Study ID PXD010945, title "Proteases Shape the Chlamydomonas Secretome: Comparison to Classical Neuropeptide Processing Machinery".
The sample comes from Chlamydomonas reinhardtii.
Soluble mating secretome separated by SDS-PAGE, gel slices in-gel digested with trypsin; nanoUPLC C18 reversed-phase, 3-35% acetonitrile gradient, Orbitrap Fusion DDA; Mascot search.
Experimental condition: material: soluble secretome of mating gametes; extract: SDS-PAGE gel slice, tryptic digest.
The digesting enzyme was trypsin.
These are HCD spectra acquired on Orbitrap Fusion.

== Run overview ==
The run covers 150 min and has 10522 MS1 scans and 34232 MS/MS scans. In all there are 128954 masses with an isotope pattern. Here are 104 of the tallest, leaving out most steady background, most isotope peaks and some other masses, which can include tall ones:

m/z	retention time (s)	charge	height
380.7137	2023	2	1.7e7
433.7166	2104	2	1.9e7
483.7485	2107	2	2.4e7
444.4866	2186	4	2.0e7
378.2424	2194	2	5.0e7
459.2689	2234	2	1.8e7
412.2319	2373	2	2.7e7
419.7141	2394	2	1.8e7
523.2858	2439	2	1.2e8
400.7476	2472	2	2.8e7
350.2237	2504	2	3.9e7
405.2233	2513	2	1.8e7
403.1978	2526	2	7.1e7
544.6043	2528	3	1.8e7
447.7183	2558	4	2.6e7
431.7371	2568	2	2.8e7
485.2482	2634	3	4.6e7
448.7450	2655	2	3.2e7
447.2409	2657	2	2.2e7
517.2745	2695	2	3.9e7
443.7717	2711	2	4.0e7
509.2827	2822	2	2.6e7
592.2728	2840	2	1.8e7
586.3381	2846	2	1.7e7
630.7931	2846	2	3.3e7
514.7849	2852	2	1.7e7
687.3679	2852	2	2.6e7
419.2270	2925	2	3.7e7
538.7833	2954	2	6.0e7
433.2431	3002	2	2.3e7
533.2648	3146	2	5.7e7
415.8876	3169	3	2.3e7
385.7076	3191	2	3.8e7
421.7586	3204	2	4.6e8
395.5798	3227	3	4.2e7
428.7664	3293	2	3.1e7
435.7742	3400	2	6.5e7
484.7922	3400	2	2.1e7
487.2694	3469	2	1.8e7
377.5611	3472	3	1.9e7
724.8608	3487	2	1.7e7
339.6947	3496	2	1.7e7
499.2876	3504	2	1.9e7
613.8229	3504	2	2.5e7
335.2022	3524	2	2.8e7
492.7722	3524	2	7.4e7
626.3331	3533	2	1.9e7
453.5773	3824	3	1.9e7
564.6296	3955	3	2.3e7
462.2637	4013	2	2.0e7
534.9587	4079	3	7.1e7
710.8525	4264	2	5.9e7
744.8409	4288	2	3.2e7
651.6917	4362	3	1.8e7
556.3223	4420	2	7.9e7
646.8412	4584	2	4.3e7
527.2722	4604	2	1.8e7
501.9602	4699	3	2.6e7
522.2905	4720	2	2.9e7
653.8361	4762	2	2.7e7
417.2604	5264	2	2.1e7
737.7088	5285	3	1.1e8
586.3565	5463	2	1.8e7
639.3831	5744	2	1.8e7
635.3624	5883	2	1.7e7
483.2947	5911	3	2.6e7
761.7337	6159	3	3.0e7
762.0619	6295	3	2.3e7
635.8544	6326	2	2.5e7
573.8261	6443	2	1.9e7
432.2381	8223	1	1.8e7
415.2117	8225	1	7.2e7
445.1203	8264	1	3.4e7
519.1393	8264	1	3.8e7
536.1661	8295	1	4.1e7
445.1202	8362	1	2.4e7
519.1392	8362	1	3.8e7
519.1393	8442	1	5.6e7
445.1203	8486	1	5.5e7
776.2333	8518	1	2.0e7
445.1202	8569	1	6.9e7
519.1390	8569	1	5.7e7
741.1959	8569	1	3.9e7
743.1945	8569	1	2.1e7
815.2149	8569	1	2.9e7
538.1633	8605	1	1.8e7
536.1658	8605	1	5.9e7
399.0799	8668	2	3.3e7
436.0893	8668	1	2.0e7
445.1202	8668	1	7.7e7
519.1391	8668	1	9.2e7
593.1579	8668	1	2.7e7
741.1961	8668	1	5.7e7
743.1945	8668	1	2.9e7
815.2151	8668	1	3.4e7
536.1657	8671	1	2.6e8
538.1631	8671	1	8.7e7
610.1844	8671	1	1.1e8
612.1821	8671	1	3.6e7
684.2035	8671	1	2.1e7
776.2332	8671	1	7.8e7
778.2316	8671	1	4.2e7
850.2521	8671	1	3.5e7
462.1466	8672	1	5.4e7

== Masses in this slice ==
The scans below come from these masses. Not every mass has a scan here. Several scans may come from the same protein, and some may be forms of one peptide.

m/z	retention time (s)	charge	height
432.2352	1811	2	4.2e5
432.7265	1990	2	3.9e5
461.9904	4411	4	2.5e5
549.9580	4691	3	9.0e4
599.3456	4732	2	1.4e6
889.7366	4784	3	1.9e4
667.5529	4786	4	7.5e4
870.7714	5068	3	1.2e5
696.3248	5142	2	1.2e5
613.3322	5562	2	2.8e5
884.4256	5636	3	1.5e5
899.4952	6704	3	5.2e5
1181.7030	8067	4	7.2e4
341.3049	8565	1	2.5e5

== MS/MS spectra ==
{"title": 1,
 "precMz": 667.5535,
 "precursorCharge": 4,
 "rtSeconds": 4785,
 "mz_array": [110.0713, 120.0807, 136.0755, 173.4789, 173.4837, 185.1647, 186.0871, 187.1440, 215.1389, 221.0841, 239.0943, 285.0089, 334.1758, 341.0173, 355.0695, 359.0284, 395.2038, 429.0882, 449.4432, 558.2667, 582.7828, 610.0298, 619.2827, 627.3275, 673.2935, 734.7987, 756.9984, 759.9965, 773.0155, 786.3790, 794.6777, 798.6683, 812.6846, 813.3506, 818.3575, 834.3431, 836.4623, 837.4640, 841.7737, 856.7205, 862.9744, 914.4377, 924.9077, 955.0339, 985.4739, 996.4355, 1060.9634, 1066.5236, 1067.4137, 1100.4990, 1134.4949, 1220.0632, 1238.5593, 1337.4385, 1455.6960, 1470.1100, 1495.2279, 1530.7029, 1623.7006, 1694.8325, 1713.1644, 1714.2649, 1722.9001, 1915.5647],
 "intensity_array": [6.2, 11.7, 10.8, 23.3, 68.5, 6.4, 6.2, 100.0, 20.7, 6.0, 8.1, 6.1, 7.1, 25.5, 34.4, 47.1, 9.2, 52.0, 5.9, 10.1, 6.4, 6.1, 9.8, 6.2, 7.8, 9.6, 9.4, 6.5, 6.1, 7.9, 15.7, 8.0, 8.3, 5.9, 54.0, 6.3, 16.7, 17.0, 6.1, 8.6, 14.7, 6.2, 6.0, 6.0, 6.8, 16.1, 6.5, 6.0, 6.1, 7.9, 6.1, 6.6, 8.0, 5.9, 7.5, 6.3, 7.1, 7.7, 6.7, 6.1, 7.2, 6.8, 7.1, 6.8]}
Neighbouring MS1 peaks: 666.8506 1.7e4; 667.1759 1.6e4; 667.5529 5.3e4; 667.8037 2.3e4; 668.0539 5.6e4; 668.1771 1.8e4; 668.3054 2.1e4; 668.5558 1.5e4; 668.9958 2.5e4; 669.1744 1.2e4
Likeliest peptide: TLANFESGHQDMVHDAQLDYYGR
Reliability: 99%
Runners-up: none close
What each peak is: 110.0713: H immonium, 120.0807: F immonium, 136.0755: Y immonium, 187.1440: a2, 215.1389: b2, 395.2038: y3, 558.2667: y4, 619.2827: y10²⁺, 673.2935: y5, 786.3790: y6, 794.6777: y20³⁺, 812.6846: b21³⁺, 818.3575: y21³⁺, 914.4377: y7, 985.4739: y8, 996.4355: y17²⁺, 1060.9634: y18²⁺, 1100.4990: y9, 1134.4949: y19²⁺

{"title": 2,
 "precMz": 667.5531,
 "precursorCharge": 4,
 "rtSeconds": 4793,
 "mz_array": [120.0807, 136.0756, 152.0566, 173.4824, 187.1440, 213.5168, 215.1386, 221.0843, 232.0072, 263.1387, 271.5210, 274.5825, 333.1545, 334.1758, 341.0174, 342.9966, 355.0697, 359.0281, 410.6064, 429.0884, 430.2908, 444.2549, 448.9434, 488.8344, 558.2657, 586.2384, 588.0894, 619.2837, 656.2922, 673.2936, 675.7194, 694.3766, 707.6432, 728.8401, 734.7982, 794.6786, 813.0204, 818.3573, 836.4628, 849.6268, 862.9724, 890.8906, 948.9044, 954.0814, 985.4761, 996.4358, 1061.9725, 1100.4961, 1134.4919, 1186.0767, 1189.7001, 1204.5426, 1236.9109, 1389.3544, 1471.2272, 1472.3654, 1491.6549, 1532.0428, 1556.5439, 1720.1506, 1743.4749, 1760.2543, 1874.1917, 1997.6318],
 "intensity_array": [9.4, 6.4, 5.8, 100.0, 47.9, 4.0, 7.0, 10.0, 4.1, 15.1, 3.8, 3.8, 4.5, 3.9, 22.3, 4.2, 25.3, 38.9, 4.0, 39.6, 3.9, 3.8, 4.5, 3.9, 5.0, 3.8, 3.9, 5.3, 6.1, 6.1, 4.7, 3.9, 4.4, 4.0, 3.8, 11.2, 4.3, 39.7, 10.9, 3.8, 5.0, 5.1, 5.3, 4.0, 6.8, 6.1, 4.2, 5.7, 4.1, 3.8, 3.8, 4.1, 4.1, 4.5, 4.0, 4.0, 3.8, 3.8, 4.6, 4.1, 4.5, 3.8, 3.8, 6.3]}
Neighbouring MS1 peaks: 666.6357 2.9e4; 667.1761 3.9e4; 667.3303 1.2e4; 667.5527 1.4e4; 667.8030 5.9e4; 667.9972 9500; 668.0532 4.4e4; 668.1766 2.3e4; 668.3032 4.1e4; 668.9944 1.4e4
Same precursor as scan 1 and at about the same time. Shared peaks include scan 1's y5, y8, y9, y10²⁺, y17²⁺, y19²⁺, y20³⁺ and y21³⁺.
Likeliest peptide: TLANFESGHQDMVHDAQLDYYGR
Reliability: 90%
Runners-up: none close
What each peak is: 120.0807: F immonium, 136.0756: Y immonium, 187.1440: a2, 215.1386: b2, 333.1545: int ANF, 558.2657: y4, 619.2837: y10²⁺, 673.2936: y5, 707.6432: y18³⁺, 794.6786: y20³⁺, 818.3573: y21³⁺, 985.4761: y8, 996.4358: y17²⁺, 1100.4961: y9, 1134.4919: y19²⁺

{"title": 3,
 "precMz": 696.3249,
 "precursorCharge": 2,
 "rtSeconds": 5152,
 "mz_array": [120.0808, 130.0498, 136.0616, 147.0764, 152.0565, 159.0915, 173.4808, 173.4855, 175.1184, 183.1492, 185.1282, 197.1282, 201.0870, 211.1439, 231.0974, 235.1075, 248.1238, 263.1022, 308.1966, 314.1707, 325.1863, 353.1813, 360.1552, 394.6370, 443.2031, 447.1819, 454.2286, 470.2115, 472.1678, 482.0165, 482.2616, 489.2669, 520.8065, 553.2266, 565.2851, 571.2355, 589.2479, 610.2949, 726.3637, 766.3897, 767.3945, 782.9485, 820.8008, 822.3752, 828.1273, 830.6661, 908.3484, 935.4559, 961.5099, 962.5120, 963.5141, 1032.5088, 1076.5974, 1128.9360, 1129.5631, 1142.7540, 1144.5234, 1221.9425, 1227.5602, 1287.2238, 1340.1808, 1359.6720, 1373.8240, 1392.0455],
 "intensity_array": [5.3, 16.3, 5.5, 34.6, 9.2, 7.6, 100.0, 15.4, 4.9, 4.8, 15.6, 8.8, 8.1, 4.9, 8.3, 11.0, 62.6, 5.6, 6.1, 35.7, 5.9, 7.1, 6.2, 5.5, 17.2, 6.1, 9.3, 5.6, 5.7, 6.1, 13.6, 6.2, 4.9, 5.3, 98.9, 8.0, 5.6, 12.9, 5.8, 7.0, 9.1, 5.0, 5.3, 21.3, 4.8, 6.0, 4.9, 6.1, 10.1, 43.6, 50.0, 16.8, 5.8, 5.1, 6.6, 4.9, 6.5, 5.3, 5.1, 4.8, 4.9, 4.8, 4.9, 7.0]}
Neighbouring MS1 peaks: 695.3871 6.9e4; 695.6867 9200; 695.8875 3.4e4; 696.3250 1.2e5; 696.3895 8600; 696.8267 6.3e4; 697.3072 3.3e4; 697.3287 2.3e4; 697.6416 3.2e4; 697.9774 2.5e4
Likeliest peptide: ESTDGVWQQITQ
Reliability: 90%
Runners-up: none close
What each peak is: 130.0498: y1-NH3, 147.0764: y1, 159.0915: W immonium, 231.0974: y2-NH3, 248.1238: y2, 472.1678: b5-H2O, 489.2669: y4, 571.2355: b6-H2O, 589.2479: b6, 1144.5234: b10, 1227.5602: b11-H2O

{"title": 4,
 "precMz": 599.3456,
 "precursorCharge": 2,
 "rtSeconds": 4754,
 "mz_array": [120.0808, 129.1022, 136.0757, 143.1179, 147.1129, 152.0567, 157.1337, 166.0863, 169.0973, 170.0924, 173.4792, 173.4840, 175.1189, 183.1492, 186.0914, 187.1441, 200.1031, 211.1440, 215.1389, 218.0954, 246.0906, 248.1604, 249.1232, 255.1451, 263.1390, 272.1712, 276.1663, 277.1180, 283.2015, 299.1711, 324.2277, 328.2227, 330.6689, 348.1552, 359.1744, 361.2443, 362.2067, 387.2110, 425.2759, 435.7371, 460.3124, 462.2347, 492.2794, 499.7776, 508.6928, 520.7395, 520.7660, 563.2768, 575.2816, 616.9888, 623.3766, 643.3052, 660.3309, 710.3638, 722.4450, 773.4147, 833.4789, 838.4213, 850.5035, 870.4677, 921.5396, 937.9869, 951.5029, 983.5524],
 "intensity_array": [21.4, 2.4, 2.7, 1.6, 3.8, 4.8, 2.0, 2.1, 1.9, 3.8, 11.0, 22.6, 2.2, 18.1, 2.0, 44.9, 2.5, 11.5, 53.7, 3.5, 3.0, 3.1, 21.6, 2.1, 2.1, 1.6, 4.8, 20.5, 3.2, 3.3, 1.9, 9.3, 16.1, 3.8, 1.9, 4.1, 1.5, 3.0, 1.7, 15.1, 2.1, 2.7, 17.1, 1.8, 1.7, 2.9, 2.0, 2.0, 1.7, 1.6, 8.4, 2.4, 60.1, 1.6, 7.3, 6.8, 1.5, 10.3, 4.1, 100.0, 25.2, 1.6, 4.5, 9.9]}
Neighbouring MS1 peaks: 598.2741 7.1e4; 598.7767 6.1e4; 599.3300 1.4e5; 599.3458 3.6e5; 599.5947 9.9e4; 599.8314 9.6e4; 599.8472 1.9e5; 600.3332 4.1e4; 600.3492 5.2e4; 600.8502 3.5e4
Likeliest peptide: TLLPLPASETR
Reliability: 99%
Runners-up: none close
What each peak is: 169.0973: int PA, 175.1189: y1, 183.1492: int LP-CO, 187.1441: a2, 211.1440: int LP, 215.1389: b2, 276.1663: y2, 324.2277: int LLP, 328.2227: b3, 330.6689: y6²⁺, 387.2110: y7²⁺, 425.2759: b4, 435.7371: y8²⁺, 492.2794: y9²⁺, 563.2768: y5, 643.3052: y6-NH3, 660.3309: y6, 773.4147: y7, 870.4677: y8, 983.5524: y9

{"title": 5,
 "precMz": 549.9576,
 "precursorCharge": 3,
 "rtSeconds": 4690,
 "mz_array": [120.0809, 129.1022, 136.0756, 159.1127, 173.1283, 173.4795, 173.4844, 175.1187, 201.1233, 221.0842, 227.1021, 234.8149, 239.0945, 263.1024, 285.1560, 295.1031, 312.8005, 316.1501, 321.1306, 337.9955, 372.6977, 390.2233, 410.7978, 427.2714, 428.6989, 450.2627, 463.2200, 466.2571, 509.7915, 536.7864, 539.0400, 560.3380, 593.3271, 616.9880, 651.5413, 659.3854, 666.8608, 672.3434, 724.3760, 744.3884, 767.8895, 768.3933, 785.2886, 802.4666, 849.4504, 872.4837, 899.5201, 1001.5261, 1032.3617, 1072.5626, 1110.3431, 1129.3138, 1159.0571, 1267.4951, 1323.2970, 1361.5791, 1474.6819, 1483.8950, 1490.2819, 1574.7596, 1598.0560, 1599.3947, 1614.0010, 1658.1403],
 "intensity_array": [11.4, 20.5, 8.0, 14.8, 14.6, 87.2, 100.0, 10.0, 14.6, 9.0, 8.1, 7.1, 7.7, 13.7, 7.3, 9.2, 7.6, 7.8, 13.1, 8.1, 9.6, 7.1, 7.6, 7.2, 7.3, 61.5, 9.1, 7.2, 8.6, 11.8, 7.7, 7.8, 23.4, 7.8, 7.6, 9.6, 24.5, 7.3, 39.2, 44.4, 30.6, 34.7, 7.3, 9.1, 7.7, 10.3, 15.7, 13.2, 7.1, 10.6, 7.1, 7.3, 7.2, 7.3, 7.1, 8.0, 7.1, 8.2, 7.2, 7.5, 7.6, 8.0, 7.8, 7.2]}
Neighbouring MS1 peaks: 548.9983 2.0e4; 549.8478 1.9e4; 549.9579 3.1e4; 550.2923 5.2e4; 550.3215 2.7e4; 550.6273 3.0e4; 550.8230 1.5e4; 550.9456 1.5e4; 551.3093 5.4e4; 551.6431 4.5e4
Likeliest peptide: LSDFLAEKPELTER
Reliability: 99%
Runners-up: none close
What each peak is: 120.0809: F immonium, 173.1283: a2, 175.1187: y1, 201.1233: b2, 316.1501: b3, 372.6977: y6²⁺, 463.2200: b4, 536.7864: y9²⁺, 593.3271: y10²⁺, 666.8608: y11²⁺, 724.3760: y12²⁺, 744.3884: y6, 767.8895: y13²⁺, 768.3933: y13²⁺ M+1, 872.4837: y7, 1001.5261: b9, 1072.5626: y9

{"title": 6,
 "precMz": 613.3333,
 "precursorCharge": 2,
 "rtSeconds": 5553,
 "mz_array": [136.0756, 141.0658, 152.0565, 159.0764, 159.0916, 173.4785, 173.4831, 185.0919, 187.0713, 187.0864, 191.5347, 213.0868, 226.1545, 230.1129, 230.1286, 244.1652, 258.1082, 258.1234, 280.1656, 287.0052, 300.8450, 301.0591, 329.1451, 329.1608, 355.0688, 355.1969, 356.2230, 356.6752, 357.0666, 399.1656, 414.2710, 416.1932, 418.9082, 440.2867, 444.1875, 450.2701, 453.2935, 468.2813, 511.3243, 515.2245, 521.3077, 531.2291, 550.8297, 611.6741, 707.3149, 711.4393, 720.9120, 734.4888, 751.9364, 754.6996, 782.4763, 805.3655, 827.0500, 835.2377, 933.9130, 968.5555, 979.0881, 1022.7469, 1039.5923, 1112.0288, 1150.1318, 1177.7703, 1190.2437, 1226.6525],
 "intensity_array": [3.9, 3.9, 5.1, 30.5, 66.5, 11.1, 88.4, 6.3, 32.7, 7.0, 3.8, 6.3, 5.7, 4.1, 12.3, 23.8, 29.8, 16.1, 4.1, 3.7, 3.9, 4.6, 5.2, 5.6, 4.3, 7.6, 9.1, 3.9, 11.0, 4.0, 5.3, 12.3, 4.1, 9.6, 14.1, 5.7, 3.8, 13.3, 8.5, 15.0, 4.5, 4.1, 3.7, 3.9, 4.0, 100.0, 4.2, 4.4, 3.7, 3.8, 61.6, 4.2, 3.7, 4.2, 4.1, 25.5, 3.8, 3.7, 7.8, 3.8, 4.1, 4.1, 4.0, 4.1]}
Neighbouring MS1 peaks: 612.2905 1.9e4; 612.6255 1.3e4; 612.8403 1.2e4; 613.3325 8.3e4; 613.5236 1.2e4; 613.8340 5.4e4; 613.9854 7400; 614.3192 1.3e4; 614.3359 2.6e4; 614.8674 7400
Likeliest peptide: DAAWAPSLGLPK
Reliability: 99%
Runners-up: none close
What each peak is: 159.0764: a2, 159.0916: W immonium, 185.0919: int PS, 187.0713: b2, 226.1545: y2-H2O, 230.1129: a3, 230.1286: int AW-CO, 244.1652: y2, 258.1082: b3, 258.1234: int AW, 329.1608: int AAW, 355.1969: int PSLG, 356.2230: y7²⁺, 414.2710: y4, 416.1932: a4, 444.1875: b4, 468.2813: int PSLGL, 515.2245: b5, 711.4393: y7, 782.4763: y8, 968.5555: y9, 1039.5923: y10

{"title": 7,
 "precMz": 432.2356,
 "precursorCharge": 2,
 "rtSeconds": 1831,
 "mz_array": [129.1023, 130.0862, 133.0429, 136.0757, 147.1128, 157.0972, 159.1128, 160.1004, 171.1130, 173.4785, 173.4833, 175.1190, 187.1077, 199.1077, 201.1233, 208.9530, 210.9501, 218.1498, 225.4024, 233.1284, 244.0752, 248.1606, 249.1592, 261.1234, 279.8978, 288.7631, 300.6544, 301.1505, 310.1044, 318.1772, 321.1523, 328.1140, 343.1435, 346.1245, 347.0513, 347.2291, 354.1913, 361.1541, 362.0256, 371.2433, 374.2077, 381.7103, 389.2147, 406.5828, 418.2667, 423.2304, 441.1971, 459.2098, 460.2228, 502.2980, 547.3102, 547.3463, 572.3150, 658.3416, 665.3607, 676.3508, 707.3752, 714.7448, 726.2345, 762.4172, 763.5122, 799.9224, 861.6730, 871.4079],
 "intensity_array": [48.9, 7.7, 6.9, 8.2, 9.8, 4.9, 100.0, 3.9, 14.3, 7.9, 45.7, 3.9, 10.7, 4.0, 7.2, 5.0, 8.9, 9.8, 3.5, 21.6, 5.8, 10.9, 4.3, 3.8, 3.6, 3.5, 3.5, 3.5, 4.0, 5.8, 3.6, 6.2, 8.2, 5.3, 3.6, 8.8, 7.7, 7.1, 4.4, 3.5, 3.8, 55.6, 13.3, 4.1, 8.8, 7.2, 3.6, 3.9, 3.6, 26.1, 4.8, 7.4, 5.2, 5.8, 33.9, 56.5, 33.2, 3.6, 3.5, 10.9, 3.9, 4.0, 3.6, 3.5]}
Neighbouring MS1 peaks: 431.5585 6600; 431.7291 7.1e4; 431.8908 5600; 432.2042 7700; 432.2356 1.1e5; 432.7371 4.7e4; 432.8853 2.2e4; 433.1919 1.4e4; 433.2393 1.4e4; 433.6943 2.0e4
Likeliest peptide: TPYLANGK
Reliability: 99%
Runners-up: none close
What each peak is: 129.1023: y1-H2O, 130.0862: y1-NH3, 136.0757: Y immonium, 147.1128: y1, 171.1130: a2, 187.1077: y2-NH3, 199.1077: b2, 301.1505: y3-NH3, 318.1772: y3, 374.2077: int PYL, 381.7103: y7²⁺, 389.2147: y4, 423.2304: parent-H2O²⁺, 502.2980: y5, 665.3607: y6, 762.4172: y7

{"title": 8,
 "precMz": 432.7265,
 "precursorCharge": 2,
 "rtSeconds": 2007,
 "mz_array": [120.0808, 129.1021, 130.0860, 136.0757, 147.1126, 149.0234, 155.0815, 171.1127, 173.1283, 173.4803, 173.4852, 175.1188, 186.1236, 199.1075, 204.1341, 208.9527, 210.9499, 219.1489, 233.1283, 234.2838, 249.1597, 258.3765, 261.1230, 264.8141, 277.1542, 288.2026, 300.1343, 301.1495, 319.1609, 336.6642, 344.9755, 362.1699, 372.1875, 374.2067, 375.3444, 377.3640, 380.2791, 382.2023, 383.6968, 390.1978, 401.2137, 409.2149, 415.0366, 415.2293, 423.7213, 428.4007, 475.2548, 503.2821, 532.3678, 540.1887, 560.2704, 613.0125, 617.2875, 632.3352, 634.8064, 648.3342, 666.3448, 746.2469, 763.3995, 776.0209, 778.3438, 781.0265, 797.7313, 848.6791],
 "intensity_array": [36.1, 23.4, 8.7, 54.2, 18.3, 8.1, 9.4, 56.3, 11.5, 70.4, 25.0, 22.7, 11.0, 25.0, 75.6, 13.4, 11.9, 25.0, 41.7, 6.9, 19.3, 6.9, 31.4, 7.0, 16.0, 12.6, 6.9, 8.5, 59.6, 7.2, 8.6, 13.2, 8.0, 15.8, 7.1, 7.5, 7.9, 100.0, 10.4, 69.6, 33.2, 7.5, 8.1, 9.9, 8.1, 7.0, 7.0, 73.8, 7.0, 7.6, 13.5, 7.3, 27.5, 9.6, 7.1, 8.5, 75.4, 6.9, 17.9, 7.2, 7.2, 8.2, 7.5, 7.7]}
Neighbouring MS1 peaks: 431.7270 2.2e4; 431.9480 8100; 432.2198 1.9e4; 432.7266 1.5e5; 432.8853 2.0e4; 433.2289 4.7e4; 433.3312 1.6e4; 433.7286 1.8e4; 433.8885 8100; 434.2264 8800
Compared with scan 7, the neutral mass is about 0.98 Da heavier. Shared peaks include scan 7's b2 and y1. Shifted by that mass: scan 7's y3 to 319.1609, y4 to 390.1978, y5 to 503.2821, y6 to 666.3448, y7 to 763.3995.
Likeliest peptide: TPYLAN[Deamidated]GK
Reliability: 99%
Runners-up: none close
What each peak is: 129.1021: y1-H2O, 130.0860: y1-NH3, 136.0757: Y immonium, 147.1126: y1, 171.1127: a2, 186.1236: y2-H2O, 199.1075: b2, 204.1341: y2, 233.1283: int PY-CO, 249.1597: int YL-CO, 261.1230: int PY, 277.1542: int YL, 301.1495: y3-H2O, 319.1609: y3, 362.1699: b3, 372.1875: y4-H2O, 374.2067: int PYL, 382.2023: y7²⁺, 390.1978: y4, 423.7213: parent-H2O²⁺, 475.2548: b4, 503.2821: y5, 560.2704: int PYLAN[Deamidated], 617.2875: int PYLAN[Deamidated]G, 666.3448: y6, 763.3995: y7

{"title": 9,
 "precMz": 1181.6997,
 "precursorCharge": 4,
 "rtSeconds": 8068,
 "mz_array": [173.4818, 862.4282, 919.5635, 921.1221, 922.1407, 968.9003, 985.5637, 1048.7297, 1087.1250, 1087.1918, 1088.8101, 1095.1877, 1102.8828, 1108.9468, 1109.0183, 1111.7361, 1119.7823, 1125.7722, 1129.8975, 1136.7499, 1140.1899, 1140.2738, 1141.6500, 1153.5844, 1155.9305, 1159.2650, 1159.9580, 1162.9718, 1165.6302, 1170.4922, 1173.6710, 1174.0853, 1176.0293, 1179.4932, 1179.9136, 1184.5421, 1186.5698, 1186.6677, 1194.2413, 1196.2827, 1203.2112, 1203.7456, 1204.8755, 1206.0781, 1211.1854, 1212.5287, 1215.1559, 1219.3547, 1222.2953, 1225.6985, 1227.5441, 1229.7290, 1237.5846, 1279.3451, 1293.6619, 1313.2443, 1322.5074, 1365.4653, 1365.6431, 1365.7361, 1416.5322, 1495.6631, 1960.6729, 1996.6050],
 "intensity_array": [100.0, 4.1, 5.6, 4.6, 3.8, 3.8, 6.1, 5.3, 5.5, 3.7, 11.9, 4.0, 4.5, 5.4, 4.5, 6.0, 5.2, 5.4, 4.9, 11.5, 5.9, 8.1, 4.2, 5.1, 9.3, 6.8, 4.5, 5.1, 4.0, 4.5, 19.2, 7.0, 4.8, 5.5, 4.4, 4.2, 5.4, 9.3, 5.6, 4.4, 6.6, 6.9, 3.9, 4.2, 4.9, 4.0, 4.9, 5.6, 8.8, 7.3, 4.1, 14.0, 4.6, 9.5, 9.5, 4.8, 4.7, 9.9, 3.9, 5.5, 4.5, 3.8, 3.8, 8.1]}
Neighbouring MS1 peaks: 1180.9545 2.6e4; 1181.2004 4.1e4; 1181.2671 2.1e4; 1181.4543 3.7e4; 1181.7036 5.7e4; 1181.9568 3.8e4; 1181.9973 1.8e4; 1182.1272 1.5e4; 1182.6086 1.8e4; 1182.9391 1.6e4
Likeliest peptide: no confident match

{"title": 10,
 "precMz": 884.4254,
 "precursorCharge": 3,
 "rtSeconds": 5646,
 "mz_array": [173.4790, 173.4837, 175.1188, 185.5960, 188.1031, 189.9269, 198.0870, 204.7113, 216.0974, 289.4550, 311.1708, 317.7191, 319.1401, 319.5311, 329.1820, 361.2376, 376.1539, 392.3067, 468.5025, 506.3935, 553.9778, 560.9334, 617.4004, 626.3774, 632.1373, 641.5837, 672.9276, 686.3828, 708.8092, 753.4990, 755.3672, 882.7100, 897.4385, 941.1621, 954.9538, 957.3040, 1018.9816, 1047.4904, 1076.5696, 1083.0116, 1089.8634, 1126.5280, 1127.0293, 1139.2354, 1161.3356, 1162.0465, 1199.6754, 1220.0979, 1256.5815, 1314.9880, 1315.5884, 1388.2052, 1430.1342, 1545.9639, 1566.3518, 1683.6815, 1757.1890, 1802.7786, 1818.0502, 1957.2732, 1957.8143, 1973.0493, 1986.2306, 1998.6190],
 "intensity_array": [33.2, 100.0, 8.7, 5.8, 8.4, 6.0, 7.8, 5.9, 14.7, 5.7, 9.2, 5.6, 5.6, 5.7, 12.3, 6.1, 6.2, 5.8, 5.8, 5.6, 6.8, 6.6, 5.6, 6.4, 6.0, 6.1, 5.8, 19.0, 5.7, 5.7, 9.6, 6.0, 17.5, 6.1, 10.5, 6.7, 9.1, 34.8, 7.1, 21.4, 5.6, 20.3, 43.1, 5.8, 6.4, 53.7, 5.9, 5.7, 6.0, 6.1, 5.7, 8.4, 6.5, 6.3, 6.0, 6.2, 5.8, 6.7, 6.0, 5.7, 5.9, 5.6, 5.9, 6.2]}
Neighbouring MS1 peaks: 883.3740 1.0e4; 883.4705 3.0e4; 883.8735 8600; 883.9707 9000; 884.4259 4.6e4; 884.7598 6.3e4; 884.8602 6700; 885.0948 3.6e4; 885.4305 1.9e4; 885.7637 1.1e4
Likeliest peptide: NTIASAGQDGQVFVFSERPGGGWDR
Reliability: 90%
Runners-up: none close
What each peak is: 175.1188: y1, 188.1031: a2, 198.0870: b2-H2O, 216.0974: b2, 311.1708: b3-H2O, 329.1820: b3, 755.3672: y13²⁺, 897.4385: y16²⁺, 954.9538: y17²⁺, 1018.9816: y18²⁺, 1047.4904: y19²⁺, 1083.0116: y20²⁺, 1126.5280: y21²⁺, 1127.0293: y21²⁺ M+1, 1162.0465: y22²⁺

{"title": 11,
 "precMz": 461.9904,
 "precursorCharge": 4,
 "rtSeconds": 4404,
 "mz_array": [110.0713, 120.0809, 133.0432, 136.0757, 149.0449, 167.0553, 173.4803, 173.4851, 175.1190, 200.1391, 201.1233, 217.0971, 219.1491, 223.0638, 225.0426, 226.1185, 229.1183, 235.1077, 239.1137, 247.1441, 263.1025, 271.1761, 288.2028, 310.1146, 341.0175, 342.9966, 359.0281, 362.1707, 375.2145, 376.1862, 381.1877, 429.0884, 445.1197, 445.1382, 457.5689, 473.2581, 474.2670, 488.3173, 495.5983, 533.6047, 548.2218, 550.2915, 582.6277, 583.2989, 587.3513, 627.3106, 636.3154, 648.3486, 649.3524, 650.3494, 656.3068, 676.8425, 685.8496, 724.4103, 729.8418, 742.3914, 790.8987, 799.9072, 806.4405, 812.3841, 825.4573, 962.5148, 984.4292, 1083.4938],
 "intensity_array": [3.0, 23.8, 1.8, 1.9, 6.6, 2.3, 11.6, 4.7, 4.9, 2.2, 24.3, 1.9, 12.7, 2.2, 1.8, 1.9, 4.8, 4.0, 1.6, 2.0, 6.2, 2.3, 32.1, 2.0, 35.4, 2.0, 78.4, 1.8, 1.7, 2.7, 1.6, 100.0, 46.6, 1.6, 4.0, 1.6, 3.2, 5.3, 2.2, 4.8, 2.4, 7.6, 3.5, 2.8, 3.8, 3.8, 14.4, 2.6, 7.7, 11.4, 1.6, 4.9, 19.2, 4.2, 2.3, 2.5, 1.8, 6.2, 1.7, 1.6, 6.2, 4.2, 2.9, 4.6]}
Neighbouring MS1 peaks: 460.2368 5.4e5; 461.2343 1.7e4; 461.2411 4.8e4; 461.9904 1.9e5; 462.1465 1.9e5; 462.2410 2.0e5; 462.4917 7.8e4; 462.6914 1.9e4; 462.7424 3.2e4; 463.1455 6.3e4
Likeliest peptide: VFDIVGDHHTHLADLR
Reliability: 99%
Runners-up: none close
What each peak is: 110.0713: H immonium, 120.0809: F immonium, 175.1190: y1, 219.1491: a2, 247.1441: b2, 271.1761: y2-NH3, 288.2028: y2, 310.1146: int GDH, 362.1707: b3, 376.1862: int FDI, 457.5689: y12³⁺, 474.2670: y4, 533.6047: y14³⁺, 550.2915: y9²⁺, 582.6277: y15³⁺, 587.3513: y5, 627.3106: y11-H2O²⁺, 636.3154: y11²⁺, 676.8425: y12-H2O²⁺, 685.8496: y12²⁺, 724.4103: y6, 742.3914: y13²⁺, 790.8987: y14-H2O²⁺, 799.9072: y14²⁺, 825.4573: y7, 962.5148: y8

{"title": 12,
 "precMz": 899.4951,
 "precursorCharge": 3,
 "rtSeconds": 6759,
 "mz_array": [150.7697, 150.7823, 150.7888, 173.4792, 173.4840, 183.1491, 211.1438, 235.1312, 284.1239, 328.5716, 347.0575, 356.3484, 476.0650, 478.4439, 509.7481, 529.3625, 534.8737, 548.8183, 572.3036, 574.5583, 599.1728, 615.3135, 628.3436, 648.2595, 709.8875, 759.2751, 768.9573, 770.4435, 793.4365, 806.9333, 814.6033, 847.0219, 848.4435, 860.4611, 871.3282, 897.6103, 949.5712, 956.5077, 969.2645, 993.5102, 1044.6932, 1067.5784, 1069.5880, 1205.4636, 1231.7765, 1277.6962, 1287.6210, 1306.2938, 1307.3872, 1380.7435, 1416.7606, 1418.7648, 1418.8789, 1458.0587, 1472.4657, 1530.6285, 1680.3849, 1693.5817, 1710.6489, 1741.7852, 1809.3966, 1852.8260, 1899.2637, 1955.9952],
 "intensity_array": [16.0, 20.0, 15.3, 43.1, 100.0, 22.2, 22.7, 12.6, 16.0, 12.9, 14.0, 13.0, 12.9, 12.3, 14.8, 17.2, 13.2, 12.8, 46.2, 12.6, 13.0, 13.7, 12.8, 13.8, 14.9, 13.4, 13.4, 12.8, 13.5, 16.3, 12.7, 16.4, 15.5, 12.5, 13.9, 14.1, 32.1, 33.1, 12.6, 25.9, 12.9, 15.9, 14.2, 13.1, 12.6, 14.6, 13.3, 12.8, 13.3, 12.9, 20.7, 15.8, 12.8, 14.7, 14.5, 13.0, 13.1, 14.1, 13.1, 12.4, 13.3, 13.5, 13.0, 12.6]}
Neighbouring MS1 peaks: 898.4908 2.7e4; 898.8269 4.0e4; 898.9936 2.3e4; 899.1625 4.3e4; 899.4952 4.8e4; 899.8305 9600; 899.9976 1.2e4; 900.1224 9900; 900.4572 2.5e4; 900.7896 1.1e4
Likeliest peptide: no confident match

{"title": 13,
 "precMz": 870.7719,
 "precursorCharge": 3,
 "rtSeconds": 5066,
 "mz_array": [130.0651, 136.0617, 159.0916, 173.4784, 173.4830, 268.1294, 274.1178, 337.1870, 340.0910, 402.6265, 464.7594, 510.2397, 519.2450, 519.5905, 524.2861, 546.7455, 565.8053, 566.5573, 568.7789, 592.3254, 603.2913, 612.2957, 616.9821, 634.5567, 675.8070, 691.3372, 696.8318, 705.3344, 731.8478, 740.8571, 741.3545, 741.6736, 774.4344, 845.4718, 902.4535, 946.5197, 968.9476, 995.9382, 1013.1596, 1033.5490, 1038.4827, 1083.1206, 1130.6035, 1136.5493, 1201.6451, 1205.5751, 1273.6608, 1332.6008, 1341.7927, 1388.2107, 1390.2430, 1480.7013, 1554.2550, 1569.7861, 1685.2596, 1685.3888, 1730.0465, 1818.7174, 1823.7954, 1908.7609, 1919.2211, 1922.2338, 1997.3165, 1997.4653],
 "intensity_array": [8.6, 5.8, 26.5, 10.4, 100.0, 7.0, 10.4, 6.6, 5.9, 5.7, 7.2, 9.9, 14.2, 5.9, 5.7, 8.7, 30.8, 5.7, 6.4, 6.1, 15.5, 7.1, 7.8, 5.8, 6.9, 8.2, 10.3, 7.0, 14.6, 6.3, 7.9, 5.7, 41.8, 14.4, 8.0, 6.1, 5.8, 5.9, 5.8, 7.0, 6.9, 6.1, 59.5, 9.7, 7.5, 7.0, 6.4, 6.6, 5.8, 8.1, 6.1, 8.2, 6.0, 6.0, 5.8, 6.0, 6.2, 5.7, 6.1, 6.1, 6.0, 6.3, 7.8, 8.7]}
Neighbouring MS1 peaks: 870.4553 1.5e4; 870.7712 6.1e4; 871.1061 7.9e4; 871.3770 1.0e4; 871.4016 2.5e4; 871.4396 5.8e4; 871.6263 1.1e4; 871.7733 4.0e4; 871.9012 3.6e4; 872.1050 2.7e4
Likeliest peptide: LPGGHSVGC[Carbamidomethyl]TAVSWAPSTAPGSLVSSK
Reliability: 90%
Runners-up: none close
What each peak is: 159.0916: W immonium, 274.1178: int SW, 464.7594: y10-H2O²⁺, 510.2397: b11-H2O²⁺, 519.2450: b11²⁺, 565.8053: y12²⁺, 568.7789: b12²⁺, 603.2913: b13-H2O²⁺, 612.2957: b13²⁺, 705.3344: b14²⁺, 731.8478: b15-H2O²⁺, 740.8571: b15²⁺, 741.3545: b15²⁺ M+1, 774.4344: y8, 845.4718: y9, 946.5197: y10, 1033.5490: y11, 1130.6035: y12, 1136.5493: b12, 1201.6451: y13, 1205.5751: b13-H2O, 1480.7013: b15

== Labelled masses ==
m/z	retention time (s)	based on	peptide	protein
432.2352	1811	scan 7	TPYLANGK	4-hydroxy-tetrahydrodipicolinate synthase (A0A2K3E2N0)
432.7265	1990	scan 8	TPYLAN[Deamidated]GK	4-hydroxy-tetrahydrodipicolinate synthase (A0A2K3E2N0)
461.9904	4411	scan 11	VFDIVGDHHTHLADLR	Uncharacterized protein (A8JD99)
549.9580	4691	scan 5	LSDFLAEKPELTER	Uncharacterized protein (A0A2K3CTG0)
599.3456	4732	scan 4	TLLPLPASETR	4-hydroxy-tetrahydrodipicolinate synthase (A0A2K3E2N0)
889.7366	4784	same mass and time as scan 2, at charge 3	TLANFESGHQDMVHDAQLDYYGR	Uncharacterized protein (A8JD99)
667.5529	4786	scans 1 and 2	TLANFESGHQDMVHDAQLDYYGR	Uncharacterized protein (A8JD99)
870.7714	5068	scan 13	LPGGHSVGC[Carbamidomethyl]TAVSWAPSTAPGSLVSSK	Uncharacterized protein (A8JD99)
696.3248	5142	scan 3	ESTDGVWQQITQ	Uncharacterized protein (A8JD99)
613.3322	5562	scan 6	DAAWAPSLGLPK	Uncharacterized protein (A8JD99)
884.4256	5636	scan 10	NTIASAGQDGQVFVFSERPGGGWDR	Uncharacterized protein (A8JD99)
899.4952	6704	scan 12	not assigned	-
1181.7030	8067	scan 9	not assigned	-
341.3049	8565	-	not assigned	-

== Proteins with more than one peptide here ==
- Scans 1, 2, 3, 6, 10, 11 and 13: 6 peptides of Uncharacterized protein (CHLRE_17g715750v5, A8JD99). These scans cover residues 2-24, 37-52, 146-172, 216-252 and 288-299 of its 299 residues.
- Scans 4, 7 and 8: 2 peptides of 4-hydroxy-tetrahydrodipicolinate synthase (CHLRE_02g107300v5, A0A2K3E2N0). These scans cover residues 32-42 and 59-66 of its 349 residues.